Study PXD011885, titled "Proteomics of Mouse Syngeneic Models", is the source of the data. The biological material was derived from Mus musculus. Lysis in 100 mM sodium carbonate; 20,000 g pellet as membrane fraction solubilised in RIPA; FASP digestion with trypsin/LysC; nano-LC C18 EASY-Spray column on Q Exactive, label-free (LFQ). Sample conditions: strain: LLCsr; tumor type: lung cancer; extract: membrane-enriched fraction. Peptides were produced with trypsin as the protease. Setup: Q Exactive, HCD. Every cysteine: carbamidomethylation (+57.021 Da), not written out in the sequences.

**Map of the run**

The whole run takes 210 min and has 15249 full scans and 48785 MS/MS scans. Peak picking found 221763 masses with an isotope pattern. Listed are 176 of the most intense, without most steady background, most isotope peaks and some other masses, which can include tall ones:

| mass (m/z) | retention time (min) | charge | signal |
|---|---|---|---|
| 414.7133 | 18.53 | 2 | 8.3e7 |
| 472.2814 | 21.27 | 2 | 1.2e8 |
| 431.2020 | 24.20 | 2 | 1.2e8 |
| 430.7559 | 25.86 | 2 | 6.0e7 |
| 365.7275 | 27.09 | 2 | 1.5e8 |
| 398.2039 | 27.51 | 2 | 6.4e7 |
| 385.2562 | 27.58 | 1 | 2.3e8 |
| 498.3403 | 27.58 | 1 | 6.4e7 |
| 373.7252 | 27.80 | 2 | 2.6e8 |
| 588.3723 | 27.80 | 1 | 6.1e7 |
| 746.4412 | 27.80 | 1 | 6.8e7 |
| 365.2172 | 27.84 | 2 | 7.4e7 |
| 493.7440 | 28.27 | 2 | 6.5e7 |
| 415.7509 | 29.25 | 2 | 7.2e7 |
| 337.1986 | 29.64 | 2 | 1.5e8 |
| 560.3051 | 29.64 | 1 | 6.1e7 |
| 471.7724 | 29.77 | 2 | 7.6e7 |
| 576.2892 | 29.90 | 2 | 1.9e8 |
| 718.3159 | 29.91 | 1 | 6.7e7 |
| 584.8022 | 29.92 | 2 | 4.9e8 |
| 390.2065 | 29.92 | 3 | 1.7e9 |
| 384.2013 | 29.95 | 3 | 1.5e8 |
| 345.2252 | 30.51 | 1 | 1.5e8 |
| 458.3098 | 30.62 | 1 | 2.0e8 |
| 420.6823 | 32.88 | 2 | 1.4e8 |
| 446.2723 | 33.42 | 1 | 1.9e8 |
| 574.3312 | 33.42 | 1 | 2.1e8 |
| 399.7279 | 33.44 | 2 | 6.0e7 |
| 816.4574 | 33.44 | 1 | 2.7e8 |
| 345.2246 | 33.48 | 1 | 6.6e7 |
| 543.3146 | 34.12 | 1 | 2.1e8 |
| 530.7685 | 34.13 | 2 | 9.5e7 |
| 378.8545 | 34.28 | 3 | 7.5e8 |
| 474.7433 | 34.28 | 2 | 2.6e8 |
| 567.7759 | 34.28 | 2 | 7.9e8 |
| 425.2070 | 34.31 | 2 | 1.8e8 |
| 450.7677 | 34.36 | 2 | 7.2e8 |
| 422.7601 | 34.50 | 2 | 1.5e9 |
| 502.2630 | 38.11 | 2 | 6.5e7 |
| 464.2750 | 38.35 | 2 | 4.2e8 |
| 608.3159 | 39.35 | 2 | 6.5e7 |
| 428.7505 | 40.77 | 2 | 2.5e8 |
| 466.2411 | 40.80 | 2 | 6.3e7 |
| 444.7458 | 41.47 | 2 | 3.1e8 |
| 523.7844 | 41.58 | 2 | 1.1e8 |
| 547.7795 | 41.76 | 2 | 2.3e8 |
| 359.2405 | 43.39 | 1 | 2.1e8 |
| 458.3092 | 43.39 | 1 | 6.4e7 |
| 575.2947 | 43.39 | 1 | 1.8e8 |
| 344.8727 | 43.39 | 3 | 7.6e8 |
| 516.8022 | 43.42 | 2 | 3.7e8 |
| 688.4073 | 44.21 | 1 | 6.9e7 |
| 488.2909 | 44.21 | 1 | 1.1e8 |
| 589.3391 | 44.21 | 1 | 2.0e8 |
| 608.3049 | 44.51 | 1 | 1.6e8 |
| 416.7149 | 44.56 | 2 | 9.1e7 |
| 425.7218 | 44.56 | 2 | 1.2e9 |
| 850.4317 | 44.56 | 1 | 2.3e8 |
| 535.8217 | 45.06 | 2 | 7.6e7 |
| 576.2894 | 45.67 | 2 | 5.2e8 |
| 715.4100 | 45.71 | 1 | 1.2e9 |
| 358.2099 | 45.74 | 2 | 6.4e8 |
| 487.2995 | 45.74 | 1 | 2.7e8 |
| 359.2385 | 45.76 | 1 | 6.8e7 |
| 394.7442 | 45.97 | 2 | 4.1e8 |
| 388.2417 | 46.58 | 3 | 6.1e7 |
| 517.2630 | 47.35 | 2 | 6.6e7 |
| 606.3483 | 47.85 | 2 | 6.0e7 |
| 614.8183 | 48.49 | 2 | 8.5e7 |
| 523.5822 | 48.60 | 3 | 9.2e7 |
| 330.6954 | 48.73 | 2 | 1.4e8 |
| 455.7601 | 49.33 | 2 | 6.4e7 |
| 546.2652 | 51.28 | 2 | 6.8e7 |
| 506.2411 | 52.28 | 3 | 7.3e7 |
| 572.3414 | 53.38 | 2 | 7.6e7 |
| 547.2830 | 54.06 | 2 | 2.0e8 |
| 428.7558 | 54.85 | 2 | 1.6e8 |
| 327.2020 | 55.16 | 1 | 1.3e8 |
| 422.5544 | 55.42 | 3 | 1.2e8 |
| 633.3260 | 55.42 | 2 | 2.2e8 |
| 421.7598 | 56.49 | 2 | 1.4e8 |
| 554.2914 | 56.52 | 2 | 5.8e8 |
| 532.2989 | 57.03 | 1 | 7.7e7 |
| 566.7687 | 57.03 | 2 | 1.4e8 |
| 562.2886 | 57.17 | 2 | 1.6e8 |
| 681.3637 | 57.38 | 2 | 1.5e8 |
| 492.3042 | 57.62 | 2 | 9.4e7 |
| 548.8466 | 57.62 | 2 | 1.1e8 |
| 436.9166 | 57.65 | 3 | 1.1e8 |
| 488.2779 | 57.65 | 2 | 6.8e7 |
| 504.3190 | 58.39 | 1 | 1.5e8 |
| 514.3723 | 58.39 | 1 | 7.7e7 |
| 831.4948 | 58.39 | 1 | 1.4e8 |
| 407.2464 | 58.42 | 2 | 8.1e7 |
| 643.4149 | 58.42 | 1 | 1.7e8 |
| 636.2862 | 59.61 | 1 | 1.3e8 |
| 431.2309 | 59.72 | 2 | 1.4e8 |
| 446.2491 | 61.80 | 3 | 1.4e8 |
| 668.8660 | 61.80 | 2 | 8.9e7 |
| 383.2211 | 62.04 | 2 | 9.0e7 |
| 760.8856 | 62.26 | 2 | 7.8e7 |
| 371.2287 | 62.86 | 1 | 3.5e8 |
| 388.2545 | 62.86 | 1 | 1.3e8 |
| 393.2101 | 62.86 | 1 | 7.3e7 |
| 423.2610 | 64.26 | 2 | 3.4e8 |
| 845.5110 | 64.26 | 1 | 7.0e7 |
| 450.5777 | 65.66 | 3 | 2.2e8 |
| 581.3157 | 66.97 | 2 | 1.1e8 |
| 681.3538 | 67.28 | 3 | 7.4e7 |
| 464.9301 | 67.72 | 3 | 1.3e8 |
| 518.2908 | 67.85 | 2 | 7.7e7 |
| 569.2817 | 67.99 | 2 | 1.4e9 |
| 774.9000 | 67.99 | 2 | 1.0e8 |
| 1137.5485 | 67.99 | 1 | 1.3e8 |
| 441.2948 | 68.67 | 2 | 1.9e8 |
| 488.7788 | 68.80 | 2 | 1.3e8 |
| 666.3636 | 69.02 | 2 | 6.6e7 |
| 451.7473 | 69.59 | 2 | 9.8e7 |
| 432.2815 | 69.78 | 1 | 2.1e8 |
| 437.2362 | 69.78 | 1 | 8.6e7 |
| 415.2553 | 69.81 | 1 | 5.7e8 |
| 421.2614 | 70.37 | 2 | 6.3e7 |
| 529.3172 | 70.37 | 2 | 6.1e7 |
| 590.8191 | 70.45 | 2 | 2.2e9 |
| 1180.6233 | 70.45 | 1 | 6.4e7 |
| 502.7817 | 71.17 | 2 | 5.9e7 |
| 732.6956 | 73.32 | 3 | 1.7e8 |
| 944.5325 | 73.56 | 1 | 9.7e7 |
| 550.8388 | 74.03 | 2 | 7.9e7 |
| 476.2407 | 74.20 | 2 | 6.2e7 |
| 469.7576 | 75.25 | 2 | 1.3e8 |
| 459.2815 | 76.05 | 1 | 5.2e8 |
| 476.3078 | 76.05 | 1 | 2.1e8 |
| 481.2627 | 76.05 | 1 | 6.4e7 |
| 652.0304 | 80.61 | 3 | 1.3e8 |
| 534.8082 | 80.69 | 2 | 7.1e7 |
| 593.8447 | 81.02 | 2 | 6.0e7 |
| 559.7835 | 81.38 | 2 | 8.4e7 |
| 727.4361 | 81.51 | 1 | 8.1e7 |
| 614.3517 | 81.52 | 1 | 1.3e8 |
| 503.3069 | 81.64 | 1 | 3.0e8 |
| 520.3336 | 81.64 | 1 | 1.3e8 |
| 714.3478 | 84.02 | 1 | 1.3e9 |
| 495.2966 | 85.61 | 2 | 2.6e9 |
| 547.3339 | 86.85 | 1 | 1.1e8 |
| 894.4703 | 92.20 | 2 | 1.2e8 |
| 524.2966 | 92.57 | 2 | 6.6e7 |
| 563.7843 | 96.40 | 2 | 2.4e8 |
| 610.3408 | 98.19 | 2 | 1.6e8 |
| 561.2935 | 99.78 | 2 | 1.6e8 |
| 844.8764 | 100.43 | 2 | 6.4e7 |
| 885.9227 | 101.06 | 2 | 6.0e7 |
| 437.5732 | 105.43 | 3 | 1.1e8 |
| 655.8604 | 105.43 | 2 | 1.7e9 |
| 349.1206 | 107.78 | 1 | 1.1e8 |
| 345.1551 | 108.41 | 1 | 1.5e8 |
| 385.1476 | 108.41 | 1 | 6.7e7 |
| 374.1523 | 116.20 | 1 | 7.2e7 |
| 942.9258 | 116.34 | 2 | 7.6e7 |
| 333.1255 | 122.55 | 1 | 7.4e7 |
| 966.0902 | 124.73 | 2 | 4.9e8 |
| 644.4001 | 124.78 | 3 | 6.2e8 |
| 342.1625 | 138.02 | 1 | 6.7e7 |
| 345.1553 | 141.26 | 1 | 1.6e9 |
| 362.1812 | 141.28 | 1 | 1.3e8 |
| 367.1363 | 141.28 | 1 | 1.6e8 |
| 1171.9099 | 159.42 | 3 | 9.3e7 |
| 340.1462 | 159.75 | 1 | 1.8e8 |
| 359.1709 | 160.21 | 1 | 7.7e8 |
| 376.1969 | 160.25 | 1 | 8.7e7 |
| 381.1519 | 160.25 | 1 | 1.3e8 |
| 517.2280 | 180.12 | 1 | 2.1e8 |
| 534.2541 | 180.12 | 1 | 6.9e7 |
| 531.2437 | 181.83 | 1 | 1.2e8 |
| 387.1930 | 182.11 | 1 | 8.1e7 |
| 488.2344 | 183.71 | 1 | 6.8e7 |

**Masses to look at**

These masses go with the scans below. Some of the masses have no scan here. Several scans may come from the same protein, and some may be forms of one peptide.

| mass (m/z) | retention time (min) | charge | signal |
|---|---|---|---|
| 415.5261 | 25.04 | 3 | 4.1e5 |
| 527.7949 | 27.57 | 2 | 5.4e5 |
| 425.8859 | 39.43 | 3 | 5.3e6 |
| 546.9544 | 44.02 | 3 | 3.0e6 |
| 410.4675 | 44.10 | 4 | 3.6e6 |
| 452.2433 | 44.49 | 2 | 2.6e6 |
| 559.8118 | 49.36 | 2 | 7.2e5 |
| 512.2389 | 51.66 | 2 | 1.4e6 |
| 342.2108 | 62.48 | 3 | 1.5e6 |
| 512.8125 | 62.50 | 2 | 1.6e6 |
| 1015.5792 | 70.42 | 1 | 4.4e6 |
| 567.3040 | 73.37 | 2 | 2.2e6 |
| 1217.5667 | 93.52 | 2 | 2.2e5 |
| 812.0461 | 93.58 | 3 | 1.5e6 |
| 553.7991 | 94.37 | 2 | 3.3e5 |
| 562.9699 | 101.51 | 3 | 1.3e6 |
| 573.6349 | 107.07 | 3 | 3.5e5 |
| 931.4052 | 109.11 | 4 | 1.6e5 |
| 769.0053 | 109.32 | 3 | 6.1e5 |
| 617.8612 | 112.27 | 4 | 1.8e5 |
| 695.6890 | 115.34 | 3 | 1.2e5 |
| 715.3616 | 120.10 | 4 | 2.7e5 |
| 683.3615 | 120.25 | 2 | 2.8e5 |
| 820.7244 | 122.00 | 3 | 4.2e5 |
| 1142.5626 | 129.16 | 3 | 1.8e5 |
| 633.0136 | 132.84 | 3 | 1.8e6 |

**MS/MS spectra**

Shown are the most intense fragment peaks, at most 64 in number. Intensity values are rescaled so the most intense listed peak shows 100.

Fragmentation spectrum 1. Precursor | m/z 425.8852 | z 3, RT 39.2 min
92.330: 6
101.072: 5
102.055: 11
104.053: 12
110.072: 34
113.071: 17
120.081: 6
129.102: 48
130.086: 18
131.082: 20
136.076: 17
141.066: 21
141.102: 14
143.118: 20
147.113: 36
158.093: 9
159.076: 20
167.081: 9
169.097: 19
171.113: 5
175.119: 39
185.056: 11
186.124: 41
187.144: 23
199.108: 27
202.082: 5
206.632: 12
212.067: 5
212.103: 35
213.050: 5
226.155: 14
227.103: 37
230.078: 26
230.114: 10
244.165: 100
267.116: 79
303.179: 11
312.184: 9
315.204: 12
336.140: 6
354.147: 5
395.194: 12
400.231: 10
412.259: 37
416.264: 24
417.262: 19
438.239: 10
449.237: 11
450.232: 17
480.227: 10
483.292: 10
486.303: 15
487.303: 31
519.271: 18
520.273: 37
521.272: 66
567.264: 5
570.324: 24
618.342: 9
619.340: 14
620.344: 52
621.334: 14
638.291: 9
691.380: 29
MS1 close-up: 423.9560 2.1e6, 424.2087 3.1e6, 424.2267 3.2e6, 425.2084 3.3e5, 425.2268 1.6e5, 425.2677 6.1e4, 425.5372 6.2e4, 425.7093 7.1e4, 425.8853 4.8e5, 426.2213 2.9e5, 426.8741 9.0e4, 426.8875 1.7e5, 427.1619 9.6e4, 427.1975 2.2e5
Peptide: no reliable match

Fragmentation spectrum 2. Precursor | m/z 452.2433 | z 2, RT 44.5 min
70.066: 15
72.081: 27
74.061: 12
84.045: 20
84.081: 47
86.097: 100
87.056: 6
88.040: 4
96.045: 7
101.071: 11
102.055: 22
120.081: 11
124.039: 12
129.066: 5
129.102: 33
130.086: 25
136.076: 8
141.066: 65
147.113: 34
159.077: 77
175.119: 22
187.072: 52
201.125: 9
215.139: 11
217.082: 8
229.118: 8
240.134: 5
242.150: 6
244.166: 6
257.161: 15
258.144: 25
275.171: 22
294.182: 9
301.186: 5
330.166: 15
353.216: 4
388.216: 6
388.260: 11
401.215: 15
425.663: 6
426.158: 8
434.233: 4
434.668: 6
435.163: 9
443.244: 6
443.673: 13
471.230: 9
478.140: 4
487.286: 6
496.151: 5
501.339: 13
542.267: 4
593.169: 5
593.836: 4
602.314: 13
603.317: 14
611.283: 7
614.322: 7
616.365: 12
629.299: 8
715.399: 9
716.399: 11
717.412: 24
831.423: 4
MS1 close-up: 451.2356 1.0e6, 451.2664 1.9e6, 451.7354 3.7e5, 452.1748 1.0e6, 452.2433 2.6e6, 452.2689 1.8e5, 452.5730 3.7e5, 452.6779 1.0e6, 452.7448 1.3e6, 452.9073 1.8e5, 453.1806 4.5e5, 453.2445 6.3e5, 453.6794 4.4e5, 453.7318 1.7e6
Peptide: GETDLIQK [very strong, 99%]
Source protein: Leucine-rich PPR motif-containing protein, mitochondrial (Lrpprc, Q6PB66)
Interpreted peaks:
mz,ion
74.061,imm T
84.045,imm E-H2O
84.081,imm K-NH3
86.097,imm L/I
88.040,imm D
101.071,imm Q
102.055,imm E
129.102,y1-H2O
130.086,y1-NH3
147.113,y1
159.077,a2
187.072,b2
257.161,y2-H2O
258.144,y2-NH3
275.171,y2
330.166,int TDL
501.339,y4
616.365,y5
717.412,y6

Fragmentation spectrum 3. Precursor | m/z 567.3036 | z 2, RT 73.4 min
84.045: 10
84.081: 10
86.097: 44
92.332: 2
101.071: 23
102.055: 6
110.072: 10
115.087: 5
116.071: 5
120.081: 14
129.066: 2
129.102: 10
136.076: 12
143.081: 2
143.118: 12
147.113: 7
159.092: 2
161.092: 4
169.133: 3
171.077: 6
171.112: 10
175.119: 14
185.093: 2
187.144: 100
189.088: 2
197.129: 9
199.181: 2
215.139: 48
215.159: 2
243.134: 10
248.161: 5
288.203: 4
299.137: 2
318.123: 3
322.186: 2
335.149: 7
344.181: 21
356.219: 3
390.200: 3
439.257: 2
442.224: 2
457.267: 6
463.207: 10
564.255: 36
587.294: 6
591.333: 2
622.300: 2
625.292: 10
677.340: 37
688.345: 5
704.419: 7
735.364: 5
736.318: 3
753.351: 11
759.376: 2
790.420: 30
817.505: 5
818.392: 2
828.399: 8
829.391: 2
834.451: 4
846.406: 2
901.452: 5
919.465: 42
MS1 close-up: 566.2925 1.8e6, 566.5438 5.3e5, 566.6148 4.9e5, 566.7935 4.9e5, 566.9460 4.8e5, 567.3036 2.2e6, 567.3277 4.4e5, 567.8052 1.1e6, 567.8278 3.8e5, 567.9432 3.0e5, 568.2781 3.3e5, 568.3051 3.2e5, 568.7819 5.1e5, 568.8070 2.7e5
Peptide: TLELLTQCR [very strong, 99%]
Source protein: Mitochondrial inner membrane m-AAA protease component AFG3L1 (Afg3l1, Q920A7)
Interpreted peaks:
mz,ion
84.045,imm E-H2O
86.097,imm L/I
101.071,imm Q
102.055,imm E
175.119,y1
187.144,a2
197.129,b2-H2O
215.139,b2
243.134,int LE
318.123,y2-NH3
335.149,y2
344.181,b3
356.219,int LEL
439.257,b4-H2O
457.267,b4
463.207,y3
564.255,y4
677.340,y5
790.420,y6
901.452,y7-H2O
919.465,y7

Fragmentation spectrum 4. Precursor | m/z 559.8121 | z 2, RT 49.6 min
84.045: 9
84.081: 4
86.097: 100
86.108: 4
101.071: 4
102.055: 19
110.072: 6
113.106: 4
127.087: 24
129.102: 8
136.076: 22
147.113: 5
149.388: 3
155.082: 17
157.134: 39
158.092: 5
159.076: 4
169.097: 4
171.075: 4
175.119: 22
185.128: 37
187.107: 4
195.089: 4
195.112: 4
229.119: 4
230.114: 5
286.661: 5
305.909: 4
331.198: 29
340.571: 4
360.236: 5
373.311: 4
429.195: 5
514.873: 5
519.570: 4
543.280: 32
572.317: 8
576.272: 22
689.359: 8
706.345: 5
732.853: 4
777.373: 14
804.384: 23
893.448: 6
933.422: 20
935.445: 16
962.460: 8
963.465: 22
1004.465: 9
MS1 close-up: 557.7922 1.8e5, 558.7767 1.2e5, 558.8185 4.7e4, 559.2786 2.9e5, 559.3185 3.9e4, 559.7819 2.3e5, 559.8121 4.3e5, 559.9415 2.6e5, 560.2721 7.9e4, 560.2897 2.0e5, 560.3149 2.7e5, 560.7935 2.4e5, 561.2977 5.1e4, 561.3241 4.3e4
Peptide: unknown
Several fragments fit a peptide of similar m/z: LAEDLSNEAR (2+, m/z 559.28): y1 175.119, b2 185.128, b4 429.195, y5 576.272, y6 689.359, y7 804.384, y8 933.422, y9 1004.465

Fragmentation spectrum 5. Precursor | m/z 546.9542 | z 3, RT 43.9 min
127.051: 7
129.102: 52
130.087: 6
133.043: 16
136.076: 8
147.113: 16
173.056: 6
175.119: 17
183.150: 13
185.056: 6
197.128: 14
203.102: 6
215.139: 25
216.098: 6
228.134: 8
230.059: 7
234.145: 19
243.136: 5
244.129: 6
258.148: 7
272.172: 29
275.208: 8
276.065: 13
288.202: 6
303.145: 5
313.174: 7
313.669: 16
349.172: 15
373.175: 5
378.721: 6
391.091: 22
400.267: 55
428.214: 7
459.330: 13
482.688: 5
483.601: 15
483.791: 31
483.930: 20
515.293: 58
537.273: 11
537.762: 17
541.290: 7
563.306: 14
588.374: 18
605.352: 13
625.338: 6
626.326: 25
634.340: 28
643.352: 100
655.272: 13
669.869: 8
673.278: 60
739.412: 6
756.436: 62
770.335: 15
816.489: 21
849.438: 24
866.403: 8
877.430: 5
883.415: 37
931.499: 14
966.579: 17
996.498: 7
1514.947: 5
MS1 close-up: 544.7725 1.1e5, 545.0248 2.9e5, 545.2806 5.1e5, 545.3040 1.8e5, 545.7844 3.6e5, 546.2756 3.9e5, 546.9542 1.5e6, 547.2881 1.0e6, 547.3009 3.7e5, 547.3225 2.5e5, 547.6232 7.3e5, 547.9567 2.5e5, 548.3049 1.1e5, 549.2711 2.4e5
Peptide: GDQEKDPLLQDKPR [very strong, 99%]
Source protein: Transmembrane glycoprotein NMB (Gpnmb, Q99P91)
Interpreted peaks:
mz,ion
173.056,b2
175.119,y1
244.129,int KD
258.148,y4 2+
272.172,y2
313.174,y5-H2O 2+
313.669,y5-NH3 2+
373.175,int EKD
378.721,y6 2+
400.267,y3
483.791,y8 2+
515.293,y4
605.352,y10 2+
625.338,y5-H2O
626.326,y5-NH3
643.352,y5
655.272,b6-H2O
669.869,y11 2+
673.278,b6
739.412,y6-NH3
756.436,y6
770.335,b7
883.415,b8
966.579,y8
996.498,b9

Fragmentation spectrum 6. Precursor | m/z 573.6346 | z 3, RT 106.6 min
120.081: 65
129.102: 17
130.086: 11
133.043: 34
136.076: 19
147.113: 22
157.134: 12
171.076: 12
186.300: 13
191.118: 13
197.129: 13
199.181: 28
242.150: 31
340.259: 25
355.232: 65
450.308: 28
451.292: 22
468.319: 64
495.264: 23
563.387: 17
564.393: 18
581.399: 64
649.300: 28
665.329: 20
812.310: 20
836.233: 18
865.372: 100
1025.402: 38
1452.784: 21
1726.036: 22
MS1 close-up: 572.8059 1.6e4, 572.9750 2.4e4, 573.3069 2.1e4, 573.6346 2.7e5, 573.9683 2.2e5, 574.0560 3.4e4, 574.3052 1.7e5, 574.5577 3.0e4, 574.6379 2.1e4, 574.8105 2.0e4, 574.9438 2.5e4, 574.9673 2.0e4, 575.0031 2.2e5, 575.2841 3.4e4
Peptide: QLLLLLCSEENMQK [very strong, 99%]
Source protein: Leucine-rich PPR motif-containing protein, mitochondrial (Lrpprc, Q6PB66)
Interpreted peaks:
mz,ion
129.102,y1-H2O
130.086,y1-NH3
133.043,imm C(cam)
147.113,y1
242.150,b2
340.259,int LLL
355.232,b3
450.308,b4-H2O
451.292,b4-NH3
468.319,b4
563.387,b5-H2O
581.399,b5
649.300,y5
865.372,y7
1025.402,y8

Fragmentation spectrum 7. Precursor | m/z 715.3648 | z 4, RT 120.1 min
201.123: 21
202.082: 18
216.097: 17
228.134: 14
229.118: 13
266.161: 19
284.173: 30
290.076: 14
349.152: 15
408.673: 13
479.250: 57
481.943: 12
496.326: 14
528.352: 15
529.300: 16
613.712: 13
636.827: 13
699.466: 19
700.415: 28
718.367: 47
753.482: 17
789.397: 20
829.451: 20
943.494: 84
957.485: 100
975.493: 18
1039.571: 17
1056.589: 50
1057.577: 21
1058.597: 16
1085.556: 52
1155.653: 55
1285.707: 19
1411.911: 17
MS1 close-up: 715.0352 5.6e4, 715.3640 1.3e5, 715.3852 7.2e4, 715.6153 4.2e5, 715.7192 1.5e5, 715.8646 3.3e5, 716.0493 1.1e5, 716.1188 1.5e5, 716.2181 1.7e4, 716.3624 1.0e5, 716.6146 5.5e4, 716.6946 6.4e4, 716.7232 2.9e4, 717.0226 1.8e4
Peptide: ISQACELHVAGFNFEVLNEGFLVHK [strong, 90%]
Source protein: Beta-1,4-glucuronyltransferase 1 (B4gat1, Q8BWP8)
Interpreted peaks:
mz,ion
201.123,b2
216.097,int SQ
228.134,int LN
229.118,int EV
266.161,y2-H2O
284.173,y2
496.326,y4
700.415,y6
829.451,y7
943.494,y8
1039.571,y9-NH3
1056.589,y9
1085.556,y19 2+
1155.653,y10

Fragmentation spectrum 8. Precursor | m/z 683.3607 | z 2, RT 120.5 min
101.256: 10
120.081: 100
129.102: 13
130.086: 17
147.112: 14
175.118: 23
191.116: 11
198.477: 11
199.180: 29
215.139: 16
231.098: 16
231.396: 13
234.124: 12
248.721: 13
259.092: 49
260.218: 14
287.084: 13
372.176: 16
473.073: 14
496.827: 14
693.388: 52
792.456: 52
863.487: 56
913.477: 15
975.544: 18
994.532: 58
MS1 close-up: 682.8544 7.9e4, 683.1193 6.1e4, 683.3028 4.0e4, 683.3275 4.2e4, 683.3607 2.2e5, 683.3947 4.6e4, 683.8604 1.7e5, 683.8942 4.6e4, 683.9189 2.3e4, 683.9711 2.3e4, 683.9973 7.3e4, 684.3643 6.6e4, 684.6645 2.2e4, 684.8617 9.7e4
Peptide: EELMAVLELYR [very strong, 99%]
Source protein: Two pore calcium channel protein 1 (Tpcn1, Q9EQJ0)
Interpreted peaks:
mz,ion
175.118,y1
231.098,a2
259.092,b2
372.176,b3
693.388,y5
792.456,y6
863.487,y7
994.532,y8

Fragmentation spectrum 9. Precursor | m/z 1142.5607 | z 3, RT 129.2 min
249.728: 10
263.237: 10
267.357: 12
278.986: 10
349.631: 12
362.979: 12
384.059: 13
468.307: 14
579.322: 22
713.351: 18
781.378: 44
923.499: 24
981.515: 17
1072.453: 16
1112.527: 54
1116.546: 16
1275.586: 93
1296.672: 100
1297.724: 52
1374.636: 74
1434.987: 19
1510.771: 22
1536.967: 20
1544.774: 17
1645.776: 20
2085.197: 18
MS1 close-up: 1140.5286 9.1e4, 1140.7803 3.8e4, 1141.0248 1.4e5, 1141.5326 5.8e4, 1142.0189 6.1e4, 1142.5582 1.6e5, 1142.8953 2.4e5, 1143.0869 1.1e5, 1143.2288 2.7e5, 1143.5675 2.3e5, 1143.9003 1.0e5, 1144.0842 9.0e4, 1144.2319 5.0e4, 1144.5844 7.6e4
Peptide: NLESAQWELGIEPTNQAAVVYTTESDGSFLR [weak, 60%] / anything else [weak, 40%]
Source protein: Mitochondrial inner membrane m-AAA protease component AFG3L1 (Afg3l1, Q920A7), if the peptide is right
Interpreted peaks:
mz,ion
579.322,y5
781.378,y7
1112.527,y10
1275.586,y11
1374.636,y12
1544.774,y14

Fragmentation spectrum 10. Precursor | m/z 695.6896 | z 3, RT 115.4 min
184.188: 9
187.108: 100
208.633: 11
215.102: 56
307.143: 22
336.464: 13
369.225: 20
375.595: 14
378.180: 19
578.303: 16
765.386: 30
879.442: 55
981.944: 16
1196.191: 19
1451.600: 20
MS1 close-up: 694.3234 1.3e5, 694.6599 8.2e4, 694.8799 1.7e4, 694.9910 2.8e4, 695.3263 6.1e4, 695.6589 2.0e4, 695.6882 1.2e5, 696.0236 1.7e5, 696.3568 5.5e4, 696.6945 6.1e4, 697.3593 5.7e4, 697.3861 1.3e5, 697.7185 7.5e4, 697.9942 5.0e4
Peptide: DVLDLGCNVGHLTLSIACK [strong, 90%]
Source protein: 7SK snRNA methylphosphate capping enzyme (Mepce, Q8K3A9)
Interpreted peaks:
mz,ion
187.108,a2
215.102,b2
307.143,y2
378.180,y3
578.303,y5
765.386,y14 2+
879.442,y16 2+

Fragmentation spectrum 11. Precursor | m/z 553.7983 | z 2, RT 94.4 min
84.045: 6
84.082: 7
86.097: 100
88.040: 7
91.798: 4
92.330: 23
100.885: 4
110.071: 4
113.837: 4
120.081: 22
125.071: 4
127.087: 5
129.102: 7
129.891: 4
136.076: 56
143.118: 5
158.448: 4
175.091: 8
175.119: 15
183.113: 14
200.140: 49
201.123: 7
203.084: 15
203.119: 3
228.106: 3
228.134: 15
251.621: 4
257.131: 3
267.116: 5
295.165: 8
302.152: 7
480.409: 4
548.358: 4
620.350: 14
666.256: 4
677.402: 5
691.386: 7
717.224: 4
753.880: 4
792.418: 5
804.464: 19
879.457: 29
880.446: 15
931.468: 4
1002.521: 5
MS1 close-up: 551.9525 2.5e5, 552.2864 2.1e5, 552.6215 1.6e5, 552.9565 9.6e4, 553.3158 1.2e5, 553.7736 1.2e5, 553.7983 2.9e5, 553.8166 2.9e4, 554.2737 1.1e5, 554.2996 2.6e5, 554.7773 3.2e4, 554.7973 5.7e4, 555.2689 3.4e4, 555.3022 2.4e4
Peptide: NLSDEIFLR [very strong, 99%]
Source protein: Transmembrane glycoprotein NMB (Gpnmb, Q99P91)
Interpreted peaks:
mz,ion
84.045,imm E-H2O
86.097,imm L/I
88.040,imm D
120.081,imm F
175.119,y1
183.113,int LS-H2O
200.140,a2
201.123,int LS
228.134,b2
548.358,y4
677.402,y5
792.418,y6
879.457,y7

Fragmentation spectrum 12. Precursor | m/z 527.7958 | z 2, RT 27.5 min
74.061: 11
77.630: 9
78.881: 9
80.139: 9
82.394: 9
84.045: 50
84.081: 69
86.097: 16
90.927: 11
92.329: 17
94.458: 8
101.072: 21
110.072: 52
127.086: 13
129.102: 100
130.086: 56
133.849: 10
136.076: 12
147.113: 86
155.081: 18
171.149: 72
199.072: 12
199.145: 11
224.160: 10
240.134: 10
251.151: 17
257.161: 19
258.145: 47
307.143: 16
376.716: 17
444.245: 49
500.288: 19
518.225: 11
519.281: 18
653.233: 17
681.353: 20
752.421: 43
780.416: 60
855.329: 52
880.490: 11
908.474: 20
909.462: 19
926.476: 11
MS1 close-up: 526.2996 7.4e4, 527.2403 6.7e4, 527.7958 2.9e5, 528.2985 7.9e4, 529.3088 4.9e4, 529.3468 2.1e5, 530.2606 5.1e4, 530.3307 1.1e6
Peptide: unknown

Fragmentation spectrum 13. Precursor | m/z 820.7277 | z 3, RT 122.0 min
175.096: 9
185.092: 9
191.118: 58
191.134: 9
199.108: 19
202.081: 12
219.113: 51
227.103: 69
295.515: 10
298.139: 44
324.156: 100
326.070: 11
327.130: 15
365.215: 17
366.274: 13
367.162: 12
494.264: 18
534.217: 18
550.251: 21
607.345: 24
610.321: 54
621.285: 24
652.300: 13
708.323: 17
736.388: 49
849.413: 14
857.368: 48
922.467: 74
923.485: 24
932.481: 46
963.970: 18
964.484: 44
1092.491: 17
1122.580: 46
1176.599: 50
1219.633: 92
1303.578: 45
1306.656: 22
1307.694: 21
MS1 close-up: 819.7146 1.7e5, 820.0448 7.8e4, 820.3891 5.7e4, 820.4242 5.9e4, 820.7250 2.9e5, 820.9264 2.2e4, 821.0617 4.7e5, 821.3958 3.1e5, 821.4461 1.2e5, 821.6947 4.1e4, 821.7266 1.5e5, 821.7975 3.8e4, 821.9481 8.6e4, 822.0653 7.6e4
Peptide: AFADEPPEPEASPSLWEIEFAK [very strong, 99%]
Source protein: Small ribosomal subunit protein mS31 (Mrps31, Q61733)
Interpreted peaks:
mz,ion
185.092,int SP
191.118,a2
199.108,int EP-CO
219.113,b2
227.103,int EP
298.139,int PEA
324.156,int EPP
365.215,y3
494.264,y4
534.217,b5
550.251,int PPEPE
607.345,y5
610.321,y10 2+
621.285,int PPEPEA
736.388,y6
857.368,b8
922.467,y7
963.970,y17 2+
1122.580,y9
1219.633,y10
1306.656,y11

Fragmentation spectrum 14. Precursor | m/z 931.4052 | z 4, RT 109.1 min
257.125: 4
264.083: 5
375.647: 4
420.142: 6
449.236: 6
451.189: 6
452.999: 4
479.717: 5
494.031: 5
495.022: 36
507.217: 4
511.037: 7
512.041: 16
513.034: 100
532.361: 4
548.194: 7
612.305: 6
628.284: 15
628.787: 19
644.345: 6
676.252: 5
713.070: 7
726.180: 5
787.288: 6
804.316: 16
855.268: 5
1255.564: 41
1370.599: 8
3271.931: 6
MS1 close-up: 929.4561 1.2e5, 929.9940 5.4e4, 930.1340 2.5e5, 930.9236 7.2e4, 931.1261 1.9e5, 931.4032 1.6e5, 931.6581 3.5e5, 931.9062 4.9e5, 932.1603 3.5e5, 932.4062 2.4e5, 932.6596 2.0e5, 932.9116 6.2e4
Peptide: CMQQQQPMLSTQDFNMAAEIDPMNSDVYHHR [strong, 90%]
Source protein: Mitochondrial import receptor subunit TOM70 (Tomm70, Q9CZW5)
Interpreted peaks:
mz,ion
264.083,a2
420.142,b3
449.236,y3
548.194,b4
612.305,y4
628.284,y10 2+
628.787,y10 2+ isotope
676.252,b5
787.288,b6-NH3
804.316,b6
1255.564,y10
1370.599,y11

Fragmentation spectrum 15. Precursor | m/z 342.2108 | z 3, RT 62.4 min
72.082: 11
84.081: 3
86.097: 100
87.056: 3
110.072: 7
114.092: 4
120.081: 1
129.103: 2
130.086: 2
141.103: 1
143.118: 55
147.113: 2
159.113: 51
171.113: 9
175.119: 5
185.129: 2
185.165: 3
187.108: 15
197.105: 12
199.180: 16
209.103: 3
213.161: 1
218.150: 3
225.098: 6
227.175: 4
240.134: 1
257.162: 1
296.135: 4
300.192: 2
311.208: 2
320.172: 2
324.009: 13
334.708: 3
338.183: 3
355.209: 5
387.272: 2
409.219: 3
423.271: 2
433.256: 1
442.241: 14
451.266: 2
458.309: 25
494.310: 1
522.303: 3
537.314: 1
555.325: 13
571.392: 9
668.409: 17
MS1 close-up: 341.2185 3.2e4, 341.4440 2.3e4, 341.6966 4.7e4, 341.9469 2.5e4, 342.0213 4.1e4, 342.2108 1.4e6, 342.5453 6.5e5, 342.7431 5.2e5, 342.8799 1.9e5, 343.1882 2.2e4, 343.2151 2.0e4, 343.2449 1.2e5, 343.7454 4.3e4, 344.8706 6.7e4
Peptide: GLSVLLSHAK [very strong, 99%]
Source protein: Transmembrane glycoprotein NMB (Gpnmb, Q99P91)
Interpreted peaks:
mz,ion
72.082,imm V
84.081,imm K-NH3
86.097,imm L/I
110.072,imm H
129.103,y1-H2O
130.086,y1-NH3
143.118,a2
147.113,y1
159.113,int SV-CO
171.113,b2
185.165,int VL-CO
187.108,int SV
197.105,int SH-CO
199.180,int LL-CO
209.103,int HA
213.161,int VL
218.150,y2
225.098,int SH
227.175,int LL
240.134,b3-H2O
296.135,int SHA
300.192,int LSV
334.708,y6 2+
338.183,y3-NH3
355.209,y3
409.219,int LSHA
442.241,y4
451.266,int LLSH
537.314,y5-H2O
555.325,y5
668.409,y6

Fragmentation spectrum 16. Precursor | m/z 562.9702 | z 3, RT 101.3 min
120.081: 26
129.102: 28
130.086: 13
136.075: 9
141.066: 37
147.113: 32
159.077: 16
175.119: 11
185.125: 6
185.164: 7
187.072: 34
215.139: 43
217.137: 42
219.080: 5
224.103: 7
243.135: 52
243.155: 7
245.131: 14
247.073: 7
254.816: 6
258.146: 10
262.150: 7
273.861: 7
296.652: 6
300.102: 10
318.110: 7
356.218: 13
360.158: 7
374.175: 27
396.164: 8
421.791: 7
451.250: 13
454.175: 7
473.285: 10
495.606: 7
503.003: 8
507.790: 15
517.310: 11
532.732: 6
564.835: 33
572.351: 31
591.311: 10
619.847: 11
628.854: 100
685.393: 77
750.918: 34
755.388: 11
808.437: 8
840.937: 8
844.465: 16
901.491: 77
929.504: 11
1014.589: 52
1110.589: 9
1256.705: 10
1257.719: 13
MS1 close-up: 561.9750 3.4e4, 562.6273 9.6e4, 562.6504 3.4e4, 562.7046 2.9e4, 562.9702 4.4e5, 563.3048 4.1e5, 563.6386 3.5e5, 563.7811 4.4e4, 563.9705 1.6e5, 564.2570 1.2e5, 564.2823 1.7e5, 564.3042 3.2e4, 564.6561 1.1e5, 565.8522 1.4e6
Peptide: ADMIELLGPRPFAEK [very strong, 99%]
Source protein: Mitochondrial inner membrane m-AAA protease component AFG3L1 (Afg3l1, Q920A7)
Interpreted peaks:
mz,ion
120.081,imm F
129.102,y1-H2O
130.086,y1-NH3
147.113,y1
159.077,a2
187.072,b2
215.139,int IE-CO
217.137,int MI-CO
219.080,int DM-CO
243.135,int IE
245.131,int MI
247.073,int DM
258.146,y2-H2O
300.102,b3-H2O
318.110,b3
356.218,int IEL
360.158,int DMI
374.175,int MIE
451.250,y8 2+
507.790,y9 2+
591.311,y5
619.847,y11-H2O 2+
628.854,y11 2+
685.393,y12 2+
750.918,y13 2+
808.437,y14 2+
844.465,y7
901.491,y8
1014.589,y9
1256.705,y11
1257.719,y11 isotope

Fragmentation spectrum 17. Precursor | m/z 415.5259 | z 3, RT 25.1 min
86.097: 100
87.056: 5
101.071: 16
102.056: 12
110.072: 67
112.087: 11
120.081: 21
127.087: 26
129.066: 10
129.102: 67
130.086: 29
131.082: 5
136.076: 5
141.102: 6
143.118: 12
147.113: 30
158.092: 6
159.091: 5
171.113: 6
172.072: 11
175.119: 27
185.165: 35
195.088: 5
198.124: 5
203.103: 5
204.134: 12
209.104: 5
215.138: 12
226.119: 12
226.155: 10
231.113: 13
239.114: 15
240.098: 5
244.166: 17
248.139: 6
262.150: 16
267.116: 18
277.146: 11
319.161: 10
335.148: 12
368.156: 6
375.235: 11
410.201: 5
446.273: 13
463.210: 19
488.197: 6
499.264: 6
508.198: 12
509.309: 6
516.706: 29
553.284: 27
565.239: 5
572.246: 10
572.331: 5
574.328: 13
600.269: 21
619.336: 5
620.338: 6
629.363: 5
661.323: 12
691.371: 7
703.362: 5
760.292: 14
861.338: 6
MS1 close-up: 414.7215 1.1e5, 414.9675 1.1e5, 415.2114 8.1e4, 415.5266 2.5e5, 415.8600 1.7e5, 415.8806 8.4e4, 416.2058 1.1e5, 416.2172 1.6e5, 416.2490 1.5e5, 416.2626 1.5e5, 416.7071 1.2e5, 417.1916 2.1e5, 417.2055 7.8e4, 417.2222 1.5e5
Peptide: VLGNTCHQCR [very strong, 99%]
Source protein: Cell division cycle-associated 7-like protein (Cdca7l, Q922M5)
Interpreted peaks:
mz,ion
86.097,imm L/I
87.056,imm N
101.071,imm Q
110.072,imm H
112.087,imm R-NH3
158.092,y1-NH3
175.119,y1
185.165,a2
335.148,y2
463.210,y3
488.197,y7 2+
508.198,y8-NH3 2+
516.706,y8 2+
600.269,y4
760.292,y5
861.338,y6

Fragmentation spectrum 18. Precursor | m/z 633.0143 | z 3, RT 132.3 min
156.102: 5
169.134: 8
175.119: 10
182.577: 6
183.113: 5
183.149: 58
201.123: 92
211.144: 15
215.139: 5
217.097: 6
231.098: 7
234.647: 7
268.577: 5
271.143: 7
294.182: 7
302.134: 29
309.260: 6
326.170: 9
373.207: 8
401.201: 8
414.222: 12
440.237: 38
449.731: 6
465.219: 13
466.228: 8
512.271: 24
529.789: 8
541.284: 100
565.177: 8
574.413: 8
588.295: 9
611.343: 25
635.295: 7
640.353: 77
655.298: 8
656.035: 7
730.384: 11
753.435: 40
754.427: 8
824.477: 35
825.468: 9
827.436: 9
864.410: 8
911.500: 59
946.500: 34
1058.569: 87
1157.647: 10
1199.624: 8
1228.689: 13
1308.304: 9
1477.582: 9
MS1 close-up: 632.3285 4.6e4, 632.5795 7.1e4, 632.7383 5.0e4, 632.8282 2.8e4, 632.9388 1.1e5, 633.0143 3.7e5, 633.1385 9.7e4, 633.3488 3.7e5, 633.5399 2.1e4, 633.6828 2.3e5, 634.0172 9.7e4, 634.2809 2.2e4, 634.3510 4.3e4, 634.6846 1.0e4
Peptide: DLPITEAVFSALVTGHAR [very strong, 99%]
Source protein: Leucine-rich PPR motif-containing protein, mitochondrial (Lrpprc, Q6PB66)
Interpreted peaks:
mz,ion
175.119,y1
183.149,int LP-CO
201.123,a2
211.144,int LP
215.139,int IT
231.098,int TE
271.143,y5 2+
302.134,int TEA
326.170,b3
401.201,int TEAV
440.237,y4
512.271,int PITEA
529.789,y10 2+
541.284,y5
611.343,int PITEAV
640.353,y6
753.435,y7
824.477,y8
911.500,y9
1058.569,y10
1157.647,y11
1228.689,y12

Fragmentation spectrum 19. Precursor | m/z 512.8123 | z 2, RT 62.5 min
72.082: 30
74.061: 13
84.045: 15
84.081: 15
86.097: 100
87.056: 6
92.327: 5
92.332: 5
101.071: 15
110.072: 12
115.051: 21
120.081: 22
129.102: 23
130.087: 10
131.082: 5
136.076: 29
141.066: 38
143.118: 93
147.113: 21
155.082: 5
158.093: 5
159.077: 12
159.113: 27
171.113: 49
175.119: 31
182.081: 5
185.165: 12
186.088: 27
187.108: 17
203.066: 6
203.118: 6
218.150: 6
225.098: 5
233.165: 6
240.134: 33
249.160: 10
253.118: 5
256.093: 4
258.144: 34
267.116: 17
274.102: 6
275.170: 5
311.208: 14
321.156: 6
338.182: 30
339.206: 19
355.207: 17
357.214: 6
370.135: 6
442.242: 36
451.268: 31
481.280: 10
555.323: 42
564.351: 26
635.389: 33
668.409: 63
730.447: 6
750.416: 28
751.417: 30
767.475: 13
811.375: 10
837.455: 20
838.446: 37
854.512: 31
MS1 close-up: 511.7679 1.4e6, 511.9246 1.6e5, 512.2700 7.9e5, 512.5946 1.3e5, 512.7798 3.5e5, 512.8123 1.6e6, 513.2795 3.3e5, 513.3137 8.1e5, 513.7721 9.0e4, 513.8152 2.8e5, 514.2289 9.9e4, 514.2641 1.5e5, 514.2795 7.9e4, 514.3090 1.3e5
Same neutral mass as scan 15, in a different charge state and at about the same time. The peaks in common include that scan's b2, y1, y2, y3, y4, y5 and y6.
Peptide: GLSVLLSHAK [very strong, 99%]
Source protein: Transmembrane glycoprotein NMB (Gpnmb, Q99P91)
Interpreted peaks:
mz,ion
72.082,imm V
84.081,imm K-NH3
86.097,imm L/I
110.072,imm H
129.102,y1-H2O
130.087,y1-NH3
143.118,a2
147.113,y1
159.113,int SV-CO
171.113,b2
187.108,int SV
218.150,y2
225.098,int SH
240.134,b3-H2O
258.144,b3
338.182,y3-NH3
339.206,b4-H2O
355.207,y3
357.214,b4
442.242,y4
555.323,y5
668.409,y6
767.475,y7
854.512,y8
Further peaks fit a co-eluting peptide: GGASDALLYR (2+, m/z 511.77): b2 115.051, y1 175.119, b3 186.088, y3 451.268, y4 564.351, y5 635.389, y6 750.416

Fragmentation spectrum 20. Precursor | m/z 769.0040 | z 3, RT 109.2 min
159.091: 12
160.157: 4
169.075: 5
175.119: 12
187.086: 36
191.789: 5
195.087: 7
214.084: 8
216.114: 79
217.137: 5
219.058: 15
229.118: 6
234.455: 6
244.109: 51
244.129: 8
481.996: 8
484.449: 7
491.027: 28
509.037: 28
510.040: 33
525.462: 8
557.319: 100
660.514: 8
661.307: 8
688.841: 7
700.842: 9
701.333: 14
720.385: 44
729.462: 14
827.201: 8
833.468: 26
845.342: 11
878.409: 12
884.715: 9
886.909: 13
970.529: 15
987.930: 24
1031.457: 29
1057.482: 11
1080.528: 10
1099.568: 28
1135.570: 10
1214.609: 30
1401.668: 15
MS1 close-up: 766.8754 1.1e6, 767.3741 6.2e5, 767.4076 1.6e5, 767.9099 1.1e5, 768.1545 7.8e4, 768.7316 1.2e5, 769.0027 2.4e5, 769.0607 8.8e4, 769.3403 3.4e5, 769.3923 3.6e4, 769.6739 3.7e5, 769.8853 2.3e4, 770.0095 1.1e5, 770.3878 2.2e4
Peptide: GWSSDENEWDEHLYPVWR [very strong, 99%]
Source protein: Transmembrane glycoprotein NMB (Gpnmb, Q99P91)
Interpreted peaks:
mz,ion
159.091,imm W
175.119,y1
216.114,a2
244.109,b2
557.319,y4
700.842,y10 2+
720.385,y5
833.468,y6
886.909,y13 2+
970.529,y7
987.930,y15 2+
1031.457,y16 2+
1099.568,y8
1214.609,y9

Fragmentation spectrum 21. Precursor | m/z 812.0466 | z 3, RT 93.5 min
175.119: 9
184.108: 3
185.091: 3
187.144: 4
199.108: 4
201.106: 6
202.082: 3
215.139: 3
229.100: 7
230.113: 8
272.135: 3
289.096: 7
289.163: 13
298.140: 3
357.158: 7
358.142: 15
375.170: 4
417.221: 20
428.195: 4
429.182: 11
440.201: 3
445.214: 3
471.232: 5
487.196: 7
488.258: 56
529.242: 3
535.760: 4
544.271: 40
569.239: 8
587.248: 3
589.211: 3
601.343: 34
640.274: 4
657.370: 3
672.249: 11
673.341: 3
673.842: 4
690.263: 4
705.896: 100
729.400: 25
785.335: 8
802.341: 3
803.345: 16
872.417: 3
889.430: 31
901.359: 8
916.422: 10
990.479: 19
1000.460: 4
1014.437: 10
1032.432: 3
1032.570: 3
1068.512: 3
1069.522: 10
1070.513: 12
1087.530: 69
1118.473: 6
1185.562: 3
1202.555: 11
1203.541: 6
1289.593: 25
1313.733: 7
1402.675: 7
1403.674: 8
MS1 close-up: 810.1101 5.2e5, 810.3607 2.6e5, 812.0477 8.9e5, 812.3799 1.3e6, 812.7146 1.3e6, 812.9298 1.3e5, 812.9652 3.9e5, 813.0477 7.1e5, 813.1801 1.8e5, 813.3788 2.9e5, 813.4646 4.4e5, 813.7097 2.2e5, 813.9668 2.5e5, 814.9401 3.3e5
Peptide: GATPMEACTIISDPTCQIAQNR [very strong, 99%]
Source protein: Transmembrane glycoprotein NMB (Gpnmb, Q99P91)
Interpreted peaks:
mz,ion
175.119,y1
187.144,int TI-CO
199.108,int TP
201.106,int PM-CO
215.139,int TI
229.100,int PM
230.113,b3
272.135,y2-NH3
289.096,int CQ
289.163,y2
357.158,int CTI-H2O
358.142,int PME
375.170,int CTI
417.221,y3
429.182,int PMEA
440.201,b5-H2O
445.214,y7 2+
471.232,y4-NH3
487.196,int PTCQ
488.258,y4
535.760,y9-NH3 2+
544.271,y9 2+
569.239,b6-H2O
587.248,b6
589.211,int PMEAC
601.343,y5
640.274,b7-H2O
690.263,int PMEACT
729.400,y6
889.430,y7
901.359,b9-H2O
990.479,y8
1014.437,b10-H2O
1069.522,y9-H2O
1070.513,y9-NH3
1087.530,y9
1202.555,y10
1289.593,y11
1402.675,y12
1403.674,y12 isotope

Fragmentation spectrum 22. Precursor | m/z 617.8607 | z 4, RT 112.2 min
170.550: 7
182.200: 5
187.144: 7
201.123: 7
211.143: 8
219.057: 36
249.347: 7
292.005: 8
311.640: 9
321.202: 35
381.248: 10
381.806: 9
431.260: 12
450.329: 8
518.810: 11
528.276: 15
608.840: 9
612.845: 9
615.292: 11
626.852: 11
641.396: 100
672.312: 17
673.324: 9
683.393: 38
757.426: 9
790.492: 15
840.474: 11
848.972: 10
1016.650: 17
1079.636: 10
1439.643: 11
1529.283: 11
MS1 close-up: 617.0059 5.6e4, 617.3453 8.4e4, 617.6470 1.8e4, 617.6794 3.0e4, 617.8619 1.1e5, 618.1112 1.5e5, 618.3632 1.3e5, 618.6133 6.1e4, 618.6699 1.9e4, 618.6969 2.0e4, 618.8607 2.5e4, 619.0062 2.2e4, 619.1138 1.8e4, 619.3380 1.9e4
Peptide: REIEKPIAVSELFTTLPIVQGK [strong, 90%]
Source protein: Ribonuclease P protein subunit p30 (Rpp30, O88796)
Interpreted peaks:
mz,ion
211.143,int PI
321.202,y6 2+
381.248,int PIAV
431.260,y4
518.810,b9 2+
528.276,b4
626.852,b11 2+
641.396,y6
683.393,b12 2+
757.426,y14-H2O 2+
848.972,b15-H2O 2+

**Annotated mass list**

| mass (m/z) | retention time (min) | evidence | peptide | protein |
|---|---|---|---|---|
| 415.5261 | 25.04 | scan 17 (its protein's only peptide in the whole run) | VLGNTCHQCR | Cdca7l (rests on one peptide) |
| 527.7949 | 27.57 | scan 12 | unknown | - |
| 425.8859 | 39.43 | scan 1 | unknown | - |
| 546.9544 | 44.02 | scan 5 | GDQEKDPLLQDKPR | Gpnmb |
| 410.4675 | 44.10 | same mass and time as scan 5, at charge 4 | GDQEKDPLLQDKPR | Gpnmb |
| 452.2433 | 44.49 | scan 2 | GETDLIQK | Lrpprc |
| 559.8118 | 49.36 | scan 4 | unknown | - |
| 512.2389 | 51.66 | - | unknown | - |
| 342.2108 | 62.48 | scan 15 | GLSVLLSHAK | Gpnmb |
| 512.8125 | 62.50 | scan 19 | GLSVLLSHAK | Gpnmb |
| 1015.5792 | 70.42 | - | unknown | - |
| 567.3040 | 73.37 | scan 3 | TLELLTQCR | Afg3l1 |
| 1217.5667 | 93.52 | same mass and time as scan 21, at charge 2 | GATPMEACTIISDPTCQIAQNR | Gpnmb |
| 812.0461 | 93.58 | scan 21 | GATPMEACTIISDPTCQIAQNR | Gpnmb |
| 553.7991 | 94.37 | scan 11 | NLSDEIFLR | Gpnmb |
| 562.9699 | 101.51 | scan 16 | ADMIELLGPRPFAEK | Afg3l1 |
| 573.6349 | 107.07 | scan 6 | QLLLLLCSEENMQK | Lrpprc |
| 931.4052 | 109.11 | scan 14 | CMQQQQPMLSTQDFNMAAEIDPMNSDVYHHR | Tomm70 |
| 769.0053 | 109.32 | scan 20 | GWSSDENEWDEHLYPVWR | Gpnmb |
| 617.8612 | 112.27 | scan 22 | REIEKPIAVSELFTTLPIVQGK | Rpp30 |
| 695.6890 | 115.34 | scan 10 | DVLDLGCNVGHLTLSIACK | Mepce |
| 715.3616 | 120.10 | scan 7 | ISQACELHVAGFNFEVLNEGFLVHK | B4gat1 |
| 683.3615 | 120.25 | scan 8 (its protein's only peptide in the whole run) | EELMAVLELYR | Tpcn1 (rests on one peptide) |
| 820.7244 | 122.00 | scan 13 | AFADEPPEPEASPSLWEIEFAK | Mrps31 |
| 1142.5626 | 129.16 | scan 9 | NLESAQWELGIEPTNQAAVVYTTESDGSFLR (uncertain) | Afg3l1, if the peptide is right |
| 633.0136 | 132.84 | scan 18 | DLPITEAVFSALVTGHAR | Lrpprc |

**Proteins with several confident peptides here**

- Scans 2, 6 and 18: 3 peptides of Leucine-rich PPR motif-containing protein, mitochondrial (Lrpprc, Q6PB66). These scans cover residues 226-243, 683-696 and 868-875 of its 1392 residues.
- Scans 3 and 16: 2 peptides of Mitochondrial inner membrane m-AAA protease component AFG3L1 (Afg3l1, Q920A7). These scans cover residues 704-712 and 731-745 of its 789 residues. Scan 9 may belong here too.
- Scans 5, 11, 15, 19, 20 and 21: 5 peptides of Transmembrane glycoprotein NMB (Gpnmb, Q99P91). These scans cover residues 46-63, 249-257, 422-443, 544-553 and 559-572 of its 574 residues.